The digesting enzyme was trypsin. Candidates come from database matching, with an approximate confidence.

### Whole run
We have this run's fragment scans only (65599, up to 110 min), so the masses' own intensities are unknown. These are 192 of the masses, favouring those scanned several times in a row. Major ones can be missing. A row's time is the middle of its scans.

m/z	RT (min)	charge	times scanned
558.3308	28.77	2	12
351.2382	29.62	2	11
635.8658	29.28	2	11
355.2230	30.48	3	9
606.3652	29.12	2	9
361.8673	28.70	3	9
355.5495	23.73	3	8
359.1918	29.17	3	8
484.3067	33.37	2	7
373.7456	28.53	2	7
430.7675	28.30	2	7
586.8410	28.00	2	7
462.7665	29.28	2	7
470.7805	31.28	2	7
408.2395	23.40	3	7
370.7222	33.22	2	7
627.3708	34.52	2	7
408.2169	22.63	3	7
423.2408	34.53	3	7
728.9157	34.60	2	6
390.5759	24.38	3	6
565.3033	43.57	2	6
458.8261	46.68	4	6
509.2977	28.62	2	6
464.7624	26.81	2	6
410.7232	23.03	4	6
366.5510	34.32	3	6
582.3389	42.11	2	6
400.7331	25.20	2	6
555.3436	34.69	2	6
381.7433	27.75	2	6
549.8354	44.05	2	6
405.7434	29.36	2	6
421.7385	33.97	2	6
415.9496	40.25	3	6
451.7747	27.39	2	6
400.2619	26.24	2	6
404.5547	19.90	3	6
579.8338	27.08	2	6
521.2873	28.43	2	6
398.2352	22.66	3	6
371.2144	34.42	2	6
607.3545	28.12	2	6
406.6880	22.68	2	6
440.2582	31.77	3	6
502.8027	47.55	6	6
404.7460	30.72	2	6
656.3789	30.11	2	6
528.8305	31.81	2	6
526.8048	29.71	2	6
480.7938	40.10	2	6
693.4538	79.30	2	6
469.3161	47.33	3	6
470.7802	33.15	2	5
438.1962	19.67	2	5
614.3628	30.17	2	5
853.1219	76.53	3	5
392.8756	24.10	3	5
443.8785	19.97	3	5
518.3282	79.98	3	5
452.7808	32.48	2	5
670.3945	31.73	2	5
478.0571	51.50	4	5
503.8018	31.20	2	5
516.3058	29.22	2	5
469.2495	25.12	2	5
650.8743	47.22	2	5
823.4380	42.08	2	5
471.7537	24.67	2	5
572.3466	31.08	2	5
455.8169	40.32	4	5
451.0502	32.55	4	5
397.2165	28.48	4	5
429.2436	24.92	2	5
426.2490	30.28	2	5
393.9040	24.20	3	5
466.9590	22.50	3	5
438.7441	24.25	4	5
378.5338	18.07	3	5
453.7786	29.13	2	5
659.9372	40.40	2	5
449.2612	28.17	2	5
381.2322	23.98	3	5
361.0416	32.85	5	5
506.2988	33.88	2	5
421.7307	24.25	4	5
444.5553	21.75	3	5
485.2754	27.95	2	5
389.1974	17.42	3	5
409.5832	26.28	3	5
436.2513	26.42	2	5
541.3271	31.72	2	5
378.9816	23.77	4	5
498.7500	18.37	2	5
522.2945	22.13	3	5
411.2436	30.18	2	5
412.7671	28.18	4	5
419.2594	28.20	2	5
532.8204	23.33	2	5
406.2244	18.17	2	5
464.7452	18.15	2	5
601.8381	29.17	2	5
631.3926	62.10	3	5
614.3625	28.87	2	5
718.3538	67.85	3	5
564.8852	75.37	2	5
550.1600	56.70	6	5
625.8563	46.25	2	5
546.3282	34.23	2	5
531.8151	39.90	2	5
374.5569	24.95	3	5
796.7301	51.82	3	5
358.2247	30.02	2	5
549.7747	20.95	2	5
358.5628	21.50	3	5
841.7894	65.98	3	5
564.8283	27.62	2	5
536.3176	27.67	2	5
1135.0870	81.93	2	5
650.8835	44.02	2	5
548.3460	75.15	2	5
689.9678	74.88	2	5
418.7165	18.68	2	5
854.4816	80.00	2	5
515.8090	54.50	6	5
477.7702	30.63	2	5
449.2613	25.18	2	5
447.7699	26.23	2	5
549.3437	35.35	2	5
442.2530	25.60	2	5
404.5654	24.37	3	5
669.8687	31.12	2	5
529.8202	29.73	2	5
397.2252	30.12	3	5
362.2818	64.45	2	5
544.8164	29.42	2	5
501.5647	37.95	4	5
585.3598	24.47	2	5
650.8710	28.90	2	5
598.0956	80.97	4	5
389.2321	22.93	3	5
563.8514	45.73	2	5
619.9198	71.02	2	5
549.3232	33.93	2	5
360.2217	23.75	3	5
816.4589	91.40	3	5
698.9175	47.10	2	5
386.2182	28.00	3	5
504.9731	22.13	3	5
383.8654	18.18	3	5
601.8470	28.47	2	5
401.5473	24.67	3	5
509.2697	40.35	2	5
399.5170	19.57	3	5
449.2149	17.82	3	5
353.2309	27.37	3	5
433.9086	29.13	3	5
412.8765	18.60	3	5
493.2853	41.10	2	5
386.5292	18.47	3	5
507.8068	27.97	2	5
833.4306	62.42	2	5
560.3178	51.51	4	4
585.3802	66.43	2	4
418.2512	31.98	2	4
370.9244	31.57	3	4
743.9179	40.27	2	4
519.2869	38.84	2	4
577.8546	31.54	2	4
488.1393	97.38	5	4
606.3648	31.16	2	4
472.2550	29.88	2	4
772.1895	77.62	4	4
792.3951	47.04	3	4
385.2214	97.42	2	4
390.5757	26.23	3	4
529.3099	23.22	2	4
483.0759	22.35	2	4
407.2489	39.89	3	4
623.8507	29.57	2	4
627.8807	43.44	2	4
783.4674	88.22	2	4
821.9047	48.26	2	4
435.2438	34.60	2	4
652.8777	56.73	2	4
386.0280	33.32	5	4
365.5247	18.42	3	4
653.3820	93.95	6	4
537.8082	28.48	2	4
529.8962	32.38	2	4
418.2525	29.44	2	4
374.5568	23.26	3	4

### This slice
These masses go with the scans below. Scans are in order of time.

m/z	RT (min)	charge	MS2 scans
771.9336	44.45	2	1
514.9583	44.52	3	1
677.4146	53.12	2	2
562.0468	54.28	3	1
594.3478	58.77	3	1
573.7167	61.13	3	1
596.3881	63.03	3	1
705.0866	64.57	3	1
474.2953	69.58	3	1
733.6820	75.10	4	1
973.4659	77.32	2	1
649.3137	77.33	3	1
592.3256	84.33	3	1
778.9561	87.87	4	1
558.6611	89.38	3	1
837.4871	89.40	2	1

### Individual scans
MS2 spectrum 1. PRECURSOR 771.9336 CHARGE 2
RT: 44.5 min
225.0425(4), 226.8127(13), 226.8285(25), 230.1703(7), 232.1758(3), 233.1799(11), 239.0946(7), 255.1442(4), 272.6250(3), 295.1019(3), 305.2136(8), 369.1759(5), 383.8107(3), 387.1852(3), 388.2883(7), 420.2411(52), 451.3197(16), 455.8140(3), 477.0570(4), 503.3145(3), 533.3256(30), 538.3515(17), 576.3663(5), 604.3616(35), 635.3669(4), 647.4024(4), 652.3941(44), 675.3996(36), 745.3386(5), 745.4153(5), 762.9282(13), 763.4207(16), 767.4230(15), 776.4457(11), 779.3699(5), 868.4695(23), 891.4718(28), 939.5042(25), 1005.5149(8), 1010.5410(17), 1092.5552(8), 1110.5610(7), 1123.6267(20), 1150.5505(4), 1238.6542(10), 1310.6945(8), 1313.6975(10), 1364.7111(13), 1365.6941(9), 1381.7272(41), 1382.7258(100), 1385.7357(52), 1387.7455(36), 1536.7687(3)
Call: (+304.21)-DLAATDNSK(+304.21) (confidence 0.99)
Peaks accounted for:
| m/z | ion |
|---|---|
| 451.3197 | y1 |
| 538.3515 | y2 |
| 652.3941 | y3 |
| 767.4230 | y4 |
| 868.4695 | y5 |
| 939.5042 | y6 |
| 1010.5410 | y7 |
| 1123.6267 | y8 |
| 420.2411 | b1 |
| 533.3256 | b2 |
| 604.3616 | b3 |
| 675.3996 | b4 |
| 776.4457 | b5 |
| 891.4718 | b6 |
| 1005.5149 | b7 |
| 1092.5552 | b8 |
| 635.3669 | y3-NH3 |
| 576.3663 | a3 |
| 647.4024 | a4 |
| 762.9282 | parent-H2O^2 |
| 763.4207 | parent-NH3^2 |
| 305.2136 | cleaved tag |

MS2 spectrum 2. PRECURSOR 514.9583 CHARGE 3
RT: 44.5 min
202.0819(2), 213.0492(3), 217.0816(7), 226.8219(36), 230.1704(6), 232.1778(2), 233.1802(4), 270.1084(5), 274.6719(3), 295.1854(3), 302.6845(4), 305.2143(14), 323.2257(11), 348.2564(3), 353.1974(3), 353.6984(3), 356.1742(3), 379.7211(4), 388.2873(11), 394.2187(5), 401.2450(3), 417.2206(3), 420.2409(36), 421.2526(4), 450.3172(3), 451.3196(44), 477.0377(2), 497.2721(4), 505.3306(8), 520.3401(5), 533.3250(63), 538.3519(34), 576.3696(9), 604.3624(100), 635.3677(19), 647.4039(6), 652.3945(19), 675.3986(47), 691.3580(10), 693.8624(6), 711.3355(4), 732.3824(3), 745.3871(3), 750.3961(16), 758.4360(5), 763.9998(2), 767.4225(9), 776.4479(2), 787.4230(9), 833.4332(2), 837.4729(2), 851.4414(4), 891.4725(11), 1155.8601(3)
Same neutral mass as scan 1, at another charge and at about the same time. Shared peaks include scan 1's b3, b4, b5, b6, y1, y2, y3 and y4.
Call: (+304.21)-DLAATDNSK(+304.21) (confidence 0.99)
Peaks accounted for:
| m/z | ion |
|---|---|
| 451.3196 | y1 |
| 538.3519 | y2 |
| 652.3945 | y3 |
| 767.4225 | y4 |
| 420.2409 | b1 |
| 533.3250 | b2 |
| 604.3624 | b3 |
| 675.3986 | b4 |
| 776.4479 | b5 |
| 891.4725 | b6 |
| 520.3401 | y2-H2O |
| 635.3677 | y3-NH3 |
| 750.3961 | y4-NH3 |
| 851.4414 | y5-NH3 |
| 758.4360 | b5-H2O |
| 505.3306 | a2 |
| 576.3696 | a3 |
| 647.4039 | a4 |
| 202.0819 | internal NS |
| 217.0816 | internal TD |
| 305.2143 | cleaved tag |

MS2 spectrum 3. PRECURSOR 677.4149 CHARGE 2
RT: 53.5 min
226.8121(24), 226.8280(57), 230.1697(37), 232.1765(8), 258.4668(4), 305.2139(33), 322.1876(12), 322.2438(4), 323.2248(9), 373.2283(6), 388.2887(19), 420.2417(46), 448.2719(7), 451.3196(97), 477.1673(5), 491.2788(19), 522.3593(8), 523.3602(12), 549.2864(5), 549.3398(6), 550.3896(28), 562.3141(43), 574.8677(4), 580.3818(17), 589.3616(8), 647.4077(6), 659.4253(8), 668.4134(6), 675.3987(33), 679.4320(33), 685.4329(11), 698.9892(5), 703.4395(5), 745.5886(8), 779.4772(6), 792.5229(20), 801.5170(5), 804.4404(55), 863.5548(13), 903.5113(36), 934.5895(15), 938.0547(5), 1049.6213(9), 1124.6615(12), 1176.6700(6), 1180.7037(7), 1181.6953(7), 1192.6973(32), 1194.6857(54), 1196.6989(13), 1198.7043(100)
Call: (+304.21)-DAAIEVK(+304.21) (confidence 0.99)
Peaks accounted for:
| m/z | ion |
|---|---|
| 451.3196 | y1 |
| 550.3896 | y2 |
| 679.4320 | y3 |
| 792.5229 | y4 |
| 863.5548 | y5 |
| 934.5895 | y6 |
| 420.2417 | b1 |
| 491.2788 | b2 |
| 562.3141 | b3 |
| 675.3987 | b4 |
| 804.4404 | b5 |
| 903.5113 | b6 |
| 647.4077 | a4 |
| 668.4134 | parent-H2O^2 |
| 305.2139 | cleaved tag |

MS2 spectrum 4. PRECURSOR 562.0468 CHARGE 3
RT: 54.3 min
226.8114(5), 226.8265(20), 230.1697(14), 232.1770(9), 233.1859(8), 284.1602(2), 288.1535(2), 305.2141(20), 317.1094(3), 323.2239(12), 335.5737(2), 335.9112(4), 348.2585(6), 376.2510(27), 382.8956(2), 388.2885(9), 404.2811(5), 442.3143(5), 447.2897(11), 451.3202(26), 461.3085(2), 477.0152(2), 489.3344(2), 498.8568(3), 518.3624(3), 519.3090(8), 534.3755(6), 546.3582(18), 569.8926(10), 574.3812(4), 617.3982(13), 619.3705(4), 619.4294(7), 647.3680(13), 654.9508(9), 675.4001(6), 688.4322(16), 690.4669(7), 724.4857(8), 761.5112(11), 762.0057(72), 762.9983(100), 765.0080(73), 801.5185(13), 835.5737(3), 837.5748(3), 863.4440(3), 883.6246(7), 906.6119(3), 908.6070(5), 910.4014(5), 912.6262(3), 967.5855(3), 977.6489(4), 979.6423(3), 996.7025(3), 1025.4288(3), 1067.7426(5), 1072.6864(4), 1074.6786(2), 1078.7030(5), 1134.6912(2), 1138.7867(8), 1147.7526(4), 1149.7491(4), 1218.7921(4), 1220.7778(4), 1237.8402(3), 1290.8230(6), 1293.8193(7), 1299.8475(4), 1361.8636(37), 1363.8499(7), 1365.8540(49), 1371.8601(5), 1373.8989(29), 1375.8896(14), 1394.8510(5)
Call: (+304.21)-AAVAAIK(+304.21)K(+304.21) (confidence 0.99)
Peaks accounted for:
| m/z | ion |
|---|---|
| 451.3202 | y1 |
| 883.6246 | y2 |
| 442.3143 | y2^2 |
| 996.7025 | y3 |
| 498.8568 | y3^2 |
| 1067.7426 | y4 |
| 534.3755 | y4^2 |
| 1138.7867 | y5 |
| 569.8926 | y5^2 |
| 1237.8402 | y6 |
| 619.4294 | y6^2 |
| 654.9508 | y7^2 |
| 376.2510 | b1 |
| 447.2897 | b2 |
| 546.3582 | b3 |
| 617.3982 | b4 |
| 688.4322 | b5 |
| 801.5185 | b6 |
| 348.2585 | a1 |
| 518.3624 | a3 |
| 305.2141 | cleaved tag |

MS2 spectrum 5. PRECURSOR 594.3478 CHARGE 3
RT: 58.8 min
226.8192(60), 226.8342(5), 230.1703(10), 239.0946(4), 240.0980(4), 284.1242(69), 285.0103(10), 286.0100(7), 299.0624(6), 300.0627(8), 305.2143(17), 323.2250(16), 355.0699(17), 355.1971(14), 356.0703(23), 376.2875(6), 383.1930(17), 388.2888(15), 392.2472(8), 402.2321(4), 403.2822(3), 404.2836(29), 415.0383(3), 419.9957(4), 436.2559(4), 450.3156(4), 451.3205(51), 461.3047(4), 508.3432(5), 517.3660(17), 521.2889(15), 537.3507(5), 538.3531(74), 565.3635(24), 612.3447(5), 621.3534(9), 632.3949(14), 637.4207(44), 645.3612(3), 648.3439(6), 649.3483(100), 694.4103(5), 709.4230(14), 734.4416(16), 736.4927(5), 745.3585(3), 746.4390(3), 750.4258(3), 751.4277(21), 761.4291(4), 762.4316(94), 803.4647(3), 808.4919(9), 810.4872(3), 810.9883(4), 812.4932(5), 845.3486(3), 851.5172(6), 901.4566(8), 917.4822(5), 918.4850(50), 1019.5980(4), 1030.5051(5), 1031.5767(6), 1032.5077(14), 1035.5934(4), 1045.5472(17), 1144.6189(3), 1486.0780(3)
Call: (+304.21)-SEQIPADVVSK(+304.21) (confidence 0.99)
Peaks accounted for:
| m/z | ion |
|---|---|
| 451.3205 | y1 |
| 538.3531 | y2 |
| 637.4207 | y3 |
| 736.4927 | y4 |
| 851.5172 | y5 |
| 1019.5980 | y7 |
| 392.2472 | b1 |
| 521.2889 | b2 |
| 649.3483 | b3 |
| 762.4316 | b4 |
| 1045.5472 | b7 |
| 1144.6189 | b8 |
| 621.3534 | a3 |
| 734.4416 | a4 |
| 284.1242 | internal PAD |
| 383.1930 | internal PADV |
| 305.2143 | cleaved tag |

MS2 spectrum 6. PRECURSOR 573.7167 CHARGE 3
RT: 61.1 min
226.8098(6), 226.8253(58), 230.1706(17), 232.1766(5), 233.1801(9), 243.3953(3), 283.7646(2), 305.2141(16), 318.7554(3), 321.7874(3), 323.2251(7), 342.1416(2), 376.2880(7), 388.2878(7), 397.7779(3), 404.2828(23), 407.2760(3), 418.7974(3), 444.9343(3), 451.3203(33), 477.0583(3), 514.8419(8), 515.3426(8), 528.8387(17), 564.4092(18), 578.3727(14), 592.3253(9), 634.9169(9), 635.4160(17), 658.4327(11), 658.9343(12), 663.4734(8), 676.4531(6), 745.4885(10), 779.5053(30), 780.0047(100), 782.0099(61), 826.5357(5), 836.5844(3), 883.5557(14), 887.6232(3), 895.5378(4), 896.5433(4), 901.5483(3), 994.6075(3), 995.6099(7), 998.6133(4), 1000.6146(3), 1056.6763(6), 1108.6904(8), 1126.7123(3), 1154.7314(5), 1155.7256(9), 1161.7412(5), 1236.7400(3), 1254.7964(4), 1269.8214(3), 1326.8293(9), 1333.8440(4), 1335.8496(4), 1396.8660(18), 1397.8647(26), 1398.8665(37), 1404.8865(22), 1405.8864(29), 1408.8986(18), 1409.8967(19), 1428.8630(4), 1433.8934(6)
Call: (+304.21)-VK(+304.21)GYVLK(+304.21) (confidence 0.99)
Peaks accounted for:
| m/z | ion |
|---|---|
| 451.3203 | y1 |
| 564.4092 | y2 |
| 663.4734 | y3 |
| 826.5357 | y4 |
| 883.5557 | y5 |
| 658.4327 | y6^2 |
| 404.2828 | b1 |
| 836.5844 | b2 |
| 418.7974 | b2^2 |
| 1056.6763 | b4 |
| 528.8387 | b4^2 |
| 578.3727 | b5^2 |
| 634.9169 | b6^2 |
| 376.2880 | a1 |
| 305.2141 | cleaved tag |
| 658.9343 | y6^2+i |

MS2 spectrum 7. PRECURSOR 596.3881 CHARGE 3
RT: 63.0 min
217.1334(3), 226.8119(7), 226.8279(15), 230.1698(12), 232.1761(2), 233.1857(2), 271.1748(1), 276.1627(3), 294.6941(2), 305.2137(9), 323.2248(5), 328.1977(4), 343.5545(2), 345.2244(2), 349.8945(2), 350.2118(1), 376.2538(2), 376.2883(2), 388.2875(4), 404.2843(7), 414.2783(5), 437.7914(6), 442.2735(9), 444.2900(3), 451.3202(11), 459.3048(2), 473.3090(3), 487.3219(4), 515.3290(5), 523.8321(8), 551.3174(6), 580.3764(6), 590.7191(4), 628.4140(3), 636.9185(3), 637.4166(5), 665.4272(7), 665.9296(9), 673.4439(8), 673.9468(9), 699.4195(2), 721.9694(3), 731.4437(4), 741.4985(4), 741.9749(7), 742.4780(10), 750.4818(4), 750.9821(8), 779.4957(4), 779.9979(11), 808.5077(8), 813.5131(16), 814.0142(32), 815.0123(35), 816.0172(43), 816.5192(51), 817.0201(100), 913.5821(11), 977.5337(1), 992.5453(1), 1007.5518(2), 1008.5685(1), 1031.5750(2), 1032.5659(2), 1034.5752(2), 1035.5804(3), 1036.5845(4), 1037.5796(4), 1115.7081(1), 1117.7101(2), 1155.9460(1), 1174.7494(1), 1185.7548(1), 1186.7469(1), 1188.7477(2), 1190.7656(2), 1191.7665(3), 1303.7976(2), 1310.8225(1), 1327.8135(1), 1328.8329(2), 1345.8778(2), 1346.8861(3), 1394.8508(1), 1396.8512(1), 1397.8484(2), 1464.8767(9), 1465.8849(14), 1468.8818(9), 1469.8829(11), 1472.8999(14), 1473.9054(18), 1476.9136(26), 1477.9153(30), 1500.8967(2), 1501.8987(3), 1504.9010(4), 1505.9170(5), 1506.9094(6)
Call: (+304.21)-HK(+304.21)ATLLGLGLR (confidence 0.90)
Peaks accounted for:
| m/z | ion |
|---|---|
| 345.2244 | y3 |
| 515.3290 | y5 |
| 628.4140 | y6 |
| 741.4985 | y7 |
| 913.5821 | y9 |
| 1345.8778 | y10 |
| 673.4439 | y10^2 |
| 442.2735 | b1 |
| 437.7914 | b2^2 |
| 473.3090 | b3^2 |
| 523.8321 | b4^2 |
| 580.3764 | b5^2 |
| 636.9185 | b6^2 |
| 665.4272 | b7^2 |
| 721.9694 | b8^2 |
| 750.4818 | b9^2 |
| 271.1748 | y2-NH3 |
| 328.1977 | y3-NH3 |
| 741.9749 | b9-NH3^2 |
| 414.2783 | a1 |
| 305.2137 | cleaved tag |
| 665.9296 | b7^2+i |
| 673.9468 | y10^2+i |
| 742.4780 | b9-NH3^2+i |
| 750.9821 | b9^2+i |
| 1346.8861 | y10+i |

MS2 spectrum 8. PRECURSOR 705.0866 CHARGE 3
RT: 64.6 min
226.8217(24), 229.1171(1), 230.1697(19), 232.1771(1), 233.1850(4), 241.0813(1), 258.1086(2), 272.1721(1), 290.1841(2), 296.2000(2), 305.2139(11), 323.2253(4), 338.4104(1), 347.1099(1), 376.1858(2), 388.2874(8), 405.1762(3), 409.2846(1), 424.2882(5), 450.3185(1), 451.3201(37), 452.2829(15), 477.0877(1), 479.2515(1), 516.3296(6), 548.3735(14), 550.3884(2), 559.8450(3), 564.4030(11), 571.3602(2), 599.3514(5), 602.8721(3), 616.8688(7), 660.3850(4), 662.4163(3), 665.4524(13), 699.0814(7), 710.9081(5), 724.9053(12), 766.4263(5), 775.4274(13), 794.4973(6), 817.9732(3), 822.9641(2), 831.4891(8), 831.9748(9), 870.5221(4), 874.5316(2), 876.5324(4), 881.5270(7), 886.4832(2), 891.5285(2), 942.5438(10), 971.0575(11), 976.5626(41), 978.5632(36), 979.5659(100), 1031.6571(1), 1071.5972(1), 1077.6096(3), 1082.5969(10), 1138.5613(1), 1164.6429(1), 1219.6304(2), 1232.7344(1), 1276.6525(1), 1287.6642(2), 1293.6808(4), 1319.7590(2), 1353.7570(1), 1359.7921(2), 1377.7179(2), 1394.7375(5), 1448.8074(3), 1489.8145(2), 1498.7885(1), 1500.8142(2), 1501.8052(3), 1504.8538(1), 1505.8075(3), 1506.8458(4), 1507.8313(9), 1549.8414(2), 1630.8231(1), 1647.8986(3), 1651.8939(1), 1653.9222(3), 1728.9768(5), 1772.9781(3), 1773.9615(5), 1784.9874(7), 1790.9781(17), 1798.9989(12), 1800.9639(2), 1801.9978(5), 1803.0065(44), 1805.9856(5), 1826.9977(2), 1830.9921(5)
Call: (+304.21)-FFK(+304.21)SNSETIK(+304.21) (confidence 0.99)
Peaks accounted for:
| m/z | ion |
|---|---|
| 451.3201 | y1 |
| 564.4030 | y2 |
| 665.4524 | y3 |
| 794.4973 | y4 |
| 881.5270 | y5 |
| 1082.5969 | y7 |
| 831.4891 | y9^2 |
| 452.2829 | b1 |
| 599.3514 | b2 |
| 1031.6571 | b3 |
| 516.3296 | b3^2 |
| 559.8450 | b4^2 |
| 1232.7344 | b5 |
| 616.8688 | b5^2 |
| 1319.7590 | b6 |
| 660.3850 | b6^2 |
| 1448.8074 | b7 |
| 724.9053 | b7^2 |
| 1549.8414 | b8 |
| 775.4274 | b8^2 |
| 831.9748 | b9^2 |
| 766.4263 | b8-H2O^2 |
| 822.9641 | b9-H2O^2 |
| 424.2882 | a1 |
| 571.3602 | a2 |
| 699.0814 | parent-H2O^3 |
| 305.2139 | cleaved tag |

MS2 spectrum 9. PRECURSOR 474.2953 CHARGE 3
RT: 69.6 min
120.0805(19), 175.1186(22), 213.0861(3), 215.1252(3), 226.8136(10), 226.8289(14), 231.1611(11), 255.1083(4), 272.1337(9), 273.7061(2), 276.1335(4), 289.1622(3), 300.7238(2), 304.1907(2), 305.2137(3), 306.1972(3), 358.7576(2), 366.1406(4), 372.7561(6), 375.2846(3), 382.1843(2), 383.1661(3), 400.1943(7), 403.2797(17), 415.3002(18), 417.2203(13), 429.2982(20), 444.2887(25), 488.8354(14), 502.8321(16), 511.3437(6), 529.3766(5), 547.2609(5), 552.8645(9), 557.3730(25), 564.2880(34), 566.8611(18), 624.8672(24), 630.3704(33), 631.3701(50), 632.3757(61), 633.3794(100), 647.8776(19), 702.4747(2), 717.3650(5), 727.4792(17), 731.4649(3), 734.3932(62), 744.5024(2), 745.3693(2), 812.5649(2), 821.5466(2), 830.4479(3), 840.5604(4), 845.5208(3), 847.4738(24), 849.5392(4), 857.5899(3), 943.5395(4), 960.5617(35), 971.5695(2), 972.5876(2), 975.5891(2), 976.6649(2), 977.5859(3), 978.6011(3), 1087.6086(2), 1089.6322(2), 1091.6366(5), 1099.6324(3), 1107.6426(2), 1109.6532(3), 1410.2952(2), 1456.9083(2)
Call: (+304.21)-RLLGLFQNR (confidence 0.99)
Peaks accounted for:
| m/z | ion |
|---|---|
| 175.1186 | y1 |
| 289.1622 | y2 |
| 417.2203 | y3 |
| 564.2880 | y4 |
| 734.3932 | y6 |
| 847.4738 | y7 |
| 960.5617 | y8 |
| 231.1611 | b1^2 |
| 744.5024 | b4 |
| 372.7561 | b4^2 |
| 857.5899 | b5 |
| 429.2982 | b5^2 |
| 502.8321 | b6^2 |
| 566.8611 | b7^2 |
| 272.1337 | y2-NH3 |
| 400.1943 | y3-NH3 |
| 547.2609 | y4-NH3 |
| 717.3650 | y6-NH3 |
| 830.4479 | y7-NH3 |
| 943.5395 | y8-NH3 |
| 557.3730 | b2-NH3 |
| 727.4792 | b4-NH3 |
| 840.5604 | b5-NH3 |
| 276.1335 | internal FQ |
| 120.0805 | immonium F |
| 305.2137 | cleaved tag |

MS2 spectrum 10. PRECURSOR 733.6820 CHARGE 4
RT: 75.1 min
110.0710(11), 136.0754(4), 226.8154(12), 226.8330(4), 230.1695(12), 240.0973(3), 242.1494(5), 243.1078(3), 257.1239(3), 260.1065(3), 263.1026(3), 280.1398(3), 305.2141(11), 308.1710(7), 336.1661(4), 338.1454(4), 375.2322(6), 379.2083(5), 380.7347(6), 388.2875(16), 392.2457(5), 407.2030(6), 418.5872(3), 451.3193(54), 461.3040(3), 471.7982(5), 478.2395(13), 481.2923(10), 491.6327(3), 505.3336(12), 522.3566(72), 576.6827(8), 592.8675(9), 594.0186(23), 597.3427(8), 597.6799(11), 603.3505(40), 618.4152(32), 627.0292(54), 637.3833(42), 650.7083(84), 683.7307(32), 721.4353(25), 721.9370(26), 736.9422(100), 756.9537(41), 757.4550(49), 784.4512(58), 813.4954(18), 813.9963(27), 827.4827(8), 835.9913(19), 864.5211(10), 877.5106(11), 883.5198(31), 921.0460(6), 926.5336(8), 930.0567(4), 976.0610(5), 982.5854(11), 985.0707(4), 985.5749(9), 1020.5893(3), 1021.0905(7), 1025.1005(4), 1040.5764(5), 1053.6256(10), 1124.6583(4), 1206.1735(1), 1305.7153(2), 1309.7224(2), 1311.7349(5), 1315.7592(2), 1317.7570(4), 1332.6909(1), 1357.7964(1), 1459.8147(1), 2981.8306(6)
Call: (+304.21)-SLIMQYK(+304.21)PTHAAVVFDAK(+304.21) (confidence 0.99)
Peaks accounted for:
| m/z | ion |
|---|---|
| 451.3193 | y1 |
| 522.3566 | y2 |
| 637.3833 | y3 |
| 784.4512 | y4 |
| 883.5198 | y5 |
| 982.5854 | y6 |
| 1053.6256 | y7 |
| 1124.6583 | y8 |
| 1459.8147 | y11 |
| 392.2457 | b1 |
| 505.3336 | b2 |
| 618.4152 | b3 |
| 877.5106 | b5 |
| 1040.5764 | b6 |
| 736.9422 | b7^2 |
| 835.9913 | b9^2 |
| 603.3505 | b10^3 |
| 627.0292 | b11^3 |
| 650.7083 | b12^3 |
| 1025.1005 | b13^2 |
| 683.7307 | b13^3 |
| 827.4827 | b9-NH3^2 |
| 242.1494 | internal AAV |
| 260.1065 | internal MQ |
| 263.1026 | internal FD |
| 280.1398 | internal HAA |
| 336.1661 | internal PTH |
| 379.2083 | internal HAAV |
| 407.2030 | internal PTHA |
| 478.2395 | internal PTHAA |
| 110.0710 | immonium H |
| 136.0754 | immonium Y |
| 305.2141 | cleaved tag |

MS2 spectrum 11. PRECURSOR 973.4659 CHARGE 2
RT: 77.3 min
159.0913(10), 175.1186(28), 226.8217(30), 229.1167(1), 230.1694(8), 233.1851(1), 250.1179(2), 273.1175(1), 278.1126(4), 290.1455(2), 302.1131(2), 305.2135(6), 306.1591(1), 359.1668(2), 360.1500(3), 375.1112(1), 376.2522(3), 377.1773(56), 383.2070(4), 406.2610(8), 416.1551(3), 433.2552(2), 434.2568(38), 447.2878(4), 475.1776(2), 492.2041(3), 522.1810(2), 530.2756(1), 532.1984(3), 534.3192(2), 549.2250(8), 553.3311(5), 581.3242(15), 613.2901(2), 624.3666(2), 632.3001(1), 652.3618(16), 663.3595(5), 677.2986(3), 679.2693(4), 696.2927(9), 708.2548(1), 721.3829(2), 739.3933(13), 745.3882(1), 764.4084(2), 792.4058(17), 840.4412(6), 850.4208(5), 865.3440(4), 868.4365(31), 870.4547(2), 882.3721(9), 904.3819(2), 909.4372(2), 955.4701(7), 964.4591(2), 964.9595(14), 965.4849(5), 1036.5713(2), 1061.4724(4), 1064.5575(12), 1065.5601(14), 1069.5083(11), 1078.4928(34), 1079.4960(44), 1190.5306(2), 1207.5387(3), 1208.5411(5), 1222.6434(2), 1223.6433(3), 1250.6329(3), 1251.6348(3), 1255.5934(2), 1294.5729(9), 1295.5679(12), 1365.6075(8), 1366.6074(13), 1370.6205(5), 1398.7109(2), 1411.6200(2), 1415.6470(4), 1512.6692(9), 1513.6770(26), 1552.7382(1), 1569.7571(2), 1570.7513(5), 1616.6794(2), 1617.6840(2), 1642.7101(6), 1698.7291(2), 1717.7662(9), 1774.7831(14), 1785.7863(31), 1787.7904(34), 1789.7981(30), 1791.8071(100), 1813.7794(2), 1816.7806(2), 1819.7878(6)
Call: (+304.21)-EFASEPVWFGDSDR (confidence 0.99)
Peaks accounted for:
| m/z | ion |
|---|---|
| 175.1186 | y1 |
| 290.1455 | y2 |
| 377.1773 | y3 |
| 492.2041 | y4 |
| 549.2250 | y5 |
| 696.2927 | y6 |
| 882.3721 | y7 |
| 1078.4928 | y9 |
| 1207.5387 | y10 |
| 1294.5729 | y11 |
| 1365.6075 | y12 |
| 1512.6692 | y13 |
| 434.2568 | b1 |
| 581.3242 | b2 |
| 652.3618 | b3 |
| 739.3933 | b4 |
| 868.4365 | b5 |
| 965.4849 | b6 |
| 1064.5575 | b7 |
| 1250.6329 | b8 |
| 1569.7571 | b11 |
| 273.1175 | y2-NH3 |
| 359.1668 | y3-H2O |
| 360.1500 | y3-NH3 |
| 475.1776 | y4-NH3 |
| 532.1984 | y5-NH3 |
| 679.2693 | y6-NH3 |
| 865.3440 | y7-NH3 |
| 1061.4724 | y9-NH3 |
| 721.3829 | b4-H2O |
| 850.4208 | b5-H2O |
| 406.2610 | a1 |
| 553.3311 | a2 |
| 624.3666 | a3 |
| 840.4412 | a5 |
| 1222.6434 | a8 |
| 964.4591 | parent-H2O^2 |
| 964.9595 | parent-NH3^2 |
| 375.1112 | internal GDSD |
| 383.2070 | internal PVW |
| 530.2756 | internal PVWF |
| 159.0913 | immonium W |
| 305.2135 | cleaved tag |
| 1065.5601 | b7+i |
| 1079.4960 | y9+i |
| 1223.6433 | a8+i |
| 1251.6348 | b8+i |
| 1295.5679 | y11+i |
| 1366.6074 | y12+i |

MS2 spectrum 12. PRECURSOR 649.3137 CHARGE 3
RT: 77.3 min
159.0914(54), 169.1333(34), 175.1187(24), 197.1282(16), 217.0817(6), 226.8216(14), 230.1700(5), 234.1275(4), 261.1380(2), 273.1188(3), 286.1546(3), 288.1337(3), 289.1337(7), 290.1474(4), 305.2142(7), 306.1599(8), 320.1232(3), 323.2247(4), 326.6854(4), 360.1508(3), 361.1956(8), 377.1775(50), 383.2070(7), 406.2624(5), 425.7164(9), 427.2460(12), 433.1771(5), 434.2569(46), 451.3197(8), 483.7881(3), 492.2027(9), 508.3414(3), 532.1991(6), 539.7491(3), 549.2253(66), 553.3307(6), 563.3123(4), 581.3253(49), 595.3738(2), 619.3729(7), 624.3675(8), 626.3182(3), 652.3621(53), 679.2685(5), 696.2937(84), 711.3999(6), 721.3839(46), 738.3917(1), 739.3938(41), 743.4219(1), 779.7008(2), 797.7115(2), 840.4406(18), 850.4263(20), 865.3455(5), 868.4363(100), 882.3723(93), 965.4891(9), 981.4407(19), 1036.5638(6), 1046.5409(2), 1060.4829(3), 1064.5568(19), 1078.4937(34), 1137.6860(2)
The same neutral mass as scan 11, at another charge and at about the same time. Shared peaks include that scan's y1, y2, y3, y4, y5, y6, y7 and y9.
Call: (+304.21)-EFASEPVWFGDSDR (confidence 0.99)
Peaks accounted for:
| m/z | ion |
|---|---|
| 175.1187 | y1 |
| 290.1474 | y2 |
| 377.1775 | y3 |
| 492.2027 | y4 |
| 549.2253 | y5 |
| 696.2937 | y6 |
| 882.3723 | y7 |
| 981.4407 | y8 |
| 1078.4937 | y9 |
| 539.7491 | y9^2 |
| 434.2569 | b1 |
| 581.3253 | b2 |
| 652.3621 | b3 |
| 739.3938 | b4 |
| 868.4363 | b5 |
| 965.4891 | b6 |
| 1064.5568 | b7 |
| 273.1188 | y2-NH3 |
| 360.1508 | y3-NH3 |
| 532.1991 | y5-NH3 |
| 679.2685 | y6-NH3 |
| 865.3455 | y7-NH3 |
| 433.1771 | y7-NH3^2 |
| 1060.4829 | y9-H2O |
| 563.3123 | b2-H2O |
| 721.3839 | b4-H2O |
| 850.4263 | b5-H2O |
| 1046.5409 | b7-H2O |
| 406.2624 | a1 |
| 553.3307 | a2 |
| 624.3675 | a3 |
| 711.3999 | a4 |
| 840.4406 | a5 |
| 1036.5638 | a7 |
| 169.1333 | internal PV-CO |
| 197.1282 | internal PV |
| 217.0817 | internal SE |
| 286.1546 | internal VW |
| 320.1232 | internal FGD |
| 383.2070 | internal PVW |
| 159.0914 | immonium W |
| 305.2142 | cleaved tag |

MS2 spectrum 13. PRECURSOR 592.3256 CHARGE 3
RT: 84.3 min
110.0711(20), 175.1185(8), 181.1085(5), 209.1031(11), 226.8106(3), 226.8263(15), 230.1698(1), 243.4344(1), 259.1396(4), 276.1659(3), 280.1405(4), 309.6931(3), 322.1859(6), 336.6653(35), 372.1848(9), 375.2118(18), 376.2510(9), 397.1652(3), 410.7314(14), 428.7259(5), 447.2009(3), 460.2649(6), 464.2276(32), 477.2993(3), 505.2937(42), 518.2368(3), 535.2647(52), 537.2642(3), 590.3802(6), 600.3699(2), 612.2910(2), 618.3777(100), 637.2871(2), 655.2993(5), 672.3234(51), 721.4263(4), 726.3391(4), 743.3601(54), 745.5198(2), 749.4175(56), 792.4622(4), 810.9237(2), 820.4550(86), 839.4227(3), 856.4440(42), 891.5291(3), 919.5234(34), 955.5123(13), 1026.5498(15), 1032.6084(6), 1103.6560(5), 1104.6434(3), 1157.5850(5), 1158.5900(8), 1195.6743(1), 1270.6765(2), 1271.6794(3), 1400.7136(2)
Call: (+304.21)-AELMAVLAHAGMTR (confidence 0.99)
Peaks accounted for:
| m/z | ion |
|---|---|
| 175.1185 | y1 |
| 276.1659 | y2 |
| 464.2276 | y4 |
| 535.2647 | y5 |
| 672.3234 | y6 |
| 336.6653 | y6^2 |
| 743.3601 | y7 |
| 372.1848 | y7^2 |
| 856.4440 | y8 |
| 428.7259 | y8^2 |
| 955.5123 | y9 |
| 1026.5498 | y10 |
| 1157.5850 | y11 |
| 1270.6765 | y12 |
| 376.2510 | b1 |
| 505.2937 | b2 |
| 618.3777 | b3 |
| 749.4175 | b4 |
| 820.4550 | b5 |
| 919.5234 | b6 |
| 1032.6084 | b7 |
| 259.1396 | y2-NH3 |
| 447.2009 | y4-NH3 |
| 518.2368 | y5-NH3 |
| 655.2993 | y6-NH3 |
| 726.3391 | y7-NH3 |
| 839.4227 | y8-NH3 |
| 600.3699 | b3-H2O |
| 477.2993 | a2 |
| 590.3802 | a3 |
| 721.4263 | a4 |
| 792.4622 | a5 |
| 891.5291 | a6 |
| 181.1085 | internal AH-CO |
| 209.1031 | internal AH |
| 280.1405 | internal AHA |
| 322.1859 | internal LAH |
| 397.1652 | internal HAGM |
| 110.0711 | immonium H |
| 1158.5900 | y11+i |

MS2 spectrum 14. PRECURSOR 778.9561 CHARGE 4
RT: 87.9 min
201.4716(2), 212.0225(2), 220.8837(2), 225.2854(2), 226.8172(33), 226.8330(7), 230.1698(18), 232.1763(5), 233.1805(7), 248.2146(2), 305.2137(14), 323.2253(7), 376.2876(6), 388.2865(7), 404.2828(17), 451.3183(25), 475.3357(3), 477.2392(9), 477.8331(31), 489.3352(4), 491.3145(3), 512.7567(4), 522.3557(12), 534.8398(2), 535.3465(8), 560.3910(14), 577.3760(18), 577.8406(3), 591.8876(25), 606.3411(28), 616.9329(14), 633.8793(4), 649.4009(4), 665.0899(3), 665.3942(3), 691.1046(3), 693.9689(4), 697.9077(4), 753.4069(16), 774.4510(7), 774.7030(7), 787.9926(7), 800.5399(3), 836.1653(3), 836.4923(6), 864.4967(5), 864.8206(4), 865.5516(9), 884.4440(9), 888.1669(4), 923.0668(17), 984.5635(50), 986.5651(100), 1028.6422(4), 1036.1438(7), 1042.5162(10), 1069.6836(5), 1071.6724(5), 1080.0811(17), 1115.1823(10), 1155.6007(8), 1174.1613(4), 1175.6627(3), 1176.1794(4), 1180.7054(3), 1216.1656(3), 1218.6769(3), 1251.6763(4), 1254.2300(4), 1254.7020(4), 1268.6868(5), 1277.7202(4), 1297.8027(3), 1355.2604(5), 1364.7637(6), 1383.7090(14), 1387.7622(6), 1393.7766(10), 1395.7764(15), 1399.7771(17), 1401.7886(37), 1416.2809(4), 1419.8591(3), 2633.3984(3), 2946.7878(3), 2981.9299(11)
Call: (+304.21)-VSDFMSALLDK(+304.21)DIDK(+304.21)AK(+304.21) (confidence 0.99)
Peaks accounted for:
| m/z | ion |
|---|---|
| 451.3183 | y1 |
| 522.3557 | y2 |
| 477.8331 | y3^2 |
| 1069.6836 | y4 |
| 535.3465 | y4^2 |
| 591.8876 | y5^2 |
| 1297.8027 | y6 |
| 649.4009 | y6^2 |
| 865.5516 | y7^2 |
| 577.3760 | y7^3 |
| 923.0668 | y8^2 |
| 1036.1438 | y10^2 |
| 691.1046 | y10^3 |
| 1071.6724 | y11^2 |
| 1115.1823 | y12^2 |
| 1180.7054 | y13^2 |
| 1254.2300 | y14^2 |
| 836.4923 | y14^3 |
| 1355.2604 | y16^2 |
| 404.2828 | b1 |
| 491.3145 | b2 |
| 606.3411 | b3 |
| 753.4069 | b4 |
| 884.4440 | b5 |
| 1042.5162 | b7 |
| 1155.6007 | b8 |
| 1268.6868 | b9 |
| 1383.7090 | b10 |
| 1080.0811 | b14^2 |
| 864.4967 | b15^3 |
| 888.1669 | b16^3 |
| 376.2876 | a1 |
| 774.4510 | parent-H2O^4 |
| 774.7030 | parent-NH3^4 |
| 305.2137 | cleaved tag |

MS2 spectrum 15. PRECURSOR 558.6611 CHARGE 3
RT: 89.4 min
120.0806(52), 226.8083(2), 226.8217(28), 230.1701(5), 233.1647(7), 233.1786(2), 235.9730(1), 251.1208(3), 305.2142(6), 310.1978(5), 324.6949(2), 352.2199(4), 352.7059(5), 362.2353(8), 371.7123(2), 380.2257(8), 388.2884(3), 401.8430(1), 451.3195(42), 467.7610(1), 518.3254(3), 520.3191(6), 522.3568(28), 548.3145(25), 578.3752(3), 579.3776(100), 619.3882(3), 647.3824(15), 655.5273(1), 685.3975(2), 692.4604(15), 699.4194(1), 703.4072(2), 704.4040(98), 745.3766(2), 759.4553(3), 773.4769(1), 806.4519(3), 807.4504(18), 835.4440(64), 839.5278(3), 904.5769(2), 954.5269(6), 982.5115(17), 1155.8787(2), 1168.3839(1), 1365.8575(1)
Call: (+304.21)-GWVGMFLGAK(+304.21) (confidence 0.99)
Peaks accounted for:
| m/z | ion |
|---|---|
| 451.3195 | y1 |
| 522.3568 | y2 |
| 579.3776 | y3 |
| 692.4604 | y4 |
| 839.5278 | y5 |
| 362.2353 | b1 |
| 548.3145 | b2 |
| 647.3824 | b3 |
| 704.4040 | b4 |
| 835.4440 | b5 |
| 982.5115 | b6 |
| 520.3191 | a2 |
| 619.3882 | a3 |
| 807.4504 | a5 |
| 120.0806 | immonium F |
| 305.2142 | cleaved tag |

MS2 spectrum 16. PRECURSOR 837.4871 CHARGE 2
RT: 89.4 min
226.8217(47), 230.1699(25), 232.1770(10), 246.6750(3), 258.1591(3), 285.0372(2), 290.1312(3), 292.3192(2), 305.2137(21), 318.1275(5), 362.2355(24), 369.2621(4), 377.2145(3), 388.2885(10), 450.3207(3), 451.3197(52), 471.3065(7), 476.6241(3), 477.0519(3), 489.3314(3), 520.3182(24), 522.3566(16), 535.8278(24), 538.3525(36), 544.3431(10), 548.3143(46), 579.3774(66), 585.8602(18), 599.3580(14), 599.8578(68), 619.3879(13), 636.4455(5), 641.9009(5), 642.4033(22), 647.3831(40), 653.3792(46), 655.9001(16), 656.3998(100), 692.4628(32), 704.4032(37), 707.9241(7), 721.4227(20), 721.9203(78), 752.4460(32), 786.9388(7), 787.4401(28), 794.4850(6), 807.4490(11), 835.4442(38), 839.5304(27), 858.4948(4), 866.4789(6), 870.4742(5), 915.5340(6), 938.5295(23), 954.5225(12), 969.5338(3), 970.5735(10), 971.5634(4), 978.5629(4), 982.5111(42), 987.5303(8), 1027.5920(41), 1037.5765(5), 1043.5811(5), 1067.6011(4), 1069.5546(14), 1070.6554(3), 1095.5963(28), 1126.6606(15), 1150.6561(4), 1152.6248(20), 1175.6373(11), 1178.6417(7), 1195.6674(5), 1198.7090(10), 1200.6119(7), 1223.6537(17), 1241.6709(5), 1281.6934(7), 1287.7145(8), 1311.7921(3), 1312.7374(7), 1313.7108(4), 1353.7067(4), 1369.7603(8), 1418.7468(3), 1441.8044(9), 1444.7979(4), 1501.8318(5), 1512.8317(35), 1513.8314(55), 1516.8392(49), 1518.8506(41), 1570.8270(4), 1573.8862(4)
The same neutral mass as scan 15, in a different charge state and at about the same time. The peaks in common include that scan's b4, b5, b6, y1, y2, y3, y4 and y5.
Call: (+304.21)-GWVGMFLGAK(+304.21) (confidence 0.99)
Peaks accounted for:
| m/z | ion |
|---|---|
| 451.3197 | y1 |
| 522.3566 | y2 |
| 579.3774 | y3 |
| 692.4628 | y4 |
| 839.5304 | y5 |
| 970.5735 | y6 |
| 1027.5920 | y7 |
| 1126.6606 | y8 |
| 1312.7374 | y9 |
| 362.2355 | b1 |
| 548.3143 | b2 |
| 647.3831 | b3 |
| 704.4032 | b4 |
| 835.4442 | b5 |
| 982.5111 | b6 |
| 1095.5963 | b7 |
| 1152.6248 | b8 |
| 1223.6537 | b9 |
| 520.3182 | a2 |
| 619.3879 | a3 |
| 807.4490 | a5 |
| 954.5225 | a6 |
| 1067.6011 | a7 |
| 1195.6674 | a9 |
| 305.2137 | cleaved tag |
Another precursor seems to contribute: (+304.21)-K(+304.21)GFEQLMMWVDSK(+304.21) (3+), giving y2 538.3525, y3 653.3792, y4 752.4460, y5 938.5295, b4 1070.6554, b5 1198.7090, y7 1200.6119, b6 1311.7921

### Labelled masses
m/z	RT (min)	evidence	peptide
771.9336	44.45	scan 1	(+304.21)-DLAATDNSK(+304.21)
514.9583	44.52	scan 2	(+304.21)-DLAATDNSK(+304.21)
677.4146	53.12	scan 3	(+304.21)-DAAIEVK(+304.21)
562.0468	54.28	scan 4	(+304.21)-AAVAAIK(+304.21)K(+304.21)
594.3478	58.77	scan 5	(+304.21)-SEQIPADVVSK(+304.21)
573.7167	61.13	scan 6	(+304.21)-VK(+304.21)GYVLK(+304.21)
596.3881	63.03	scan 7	(+304.21)-HK(+304.21)ATLLGLGLR
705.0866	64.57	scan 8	(+304.21)-FFK(+304.21)SNSETIK(+304.21)
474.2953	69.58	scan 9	(+304.21)-RLLGLFQNR
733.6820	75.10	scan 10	(+304.21)-SLIMQYK(+304.21)PTHAAVVFDAK(+304.21)
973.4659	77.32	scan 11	(+304.21)-EFASEPVWFGDSDR
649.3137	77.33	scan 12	(+304.21)-EFASEPVWFGDSDR
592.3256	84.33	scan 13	(+304.21)-AELMAVLAHAGMTR
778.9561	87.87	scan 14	(+304.21)-VSDFMSALLDK(+304.21)DIDK(+304.21)AK(+304.21)
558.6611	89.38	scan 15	(+304.21)-GWVGMFLGAK(+304.21)
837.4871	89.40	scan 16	(+304.21)-GWVGMFLGAK(+304.21)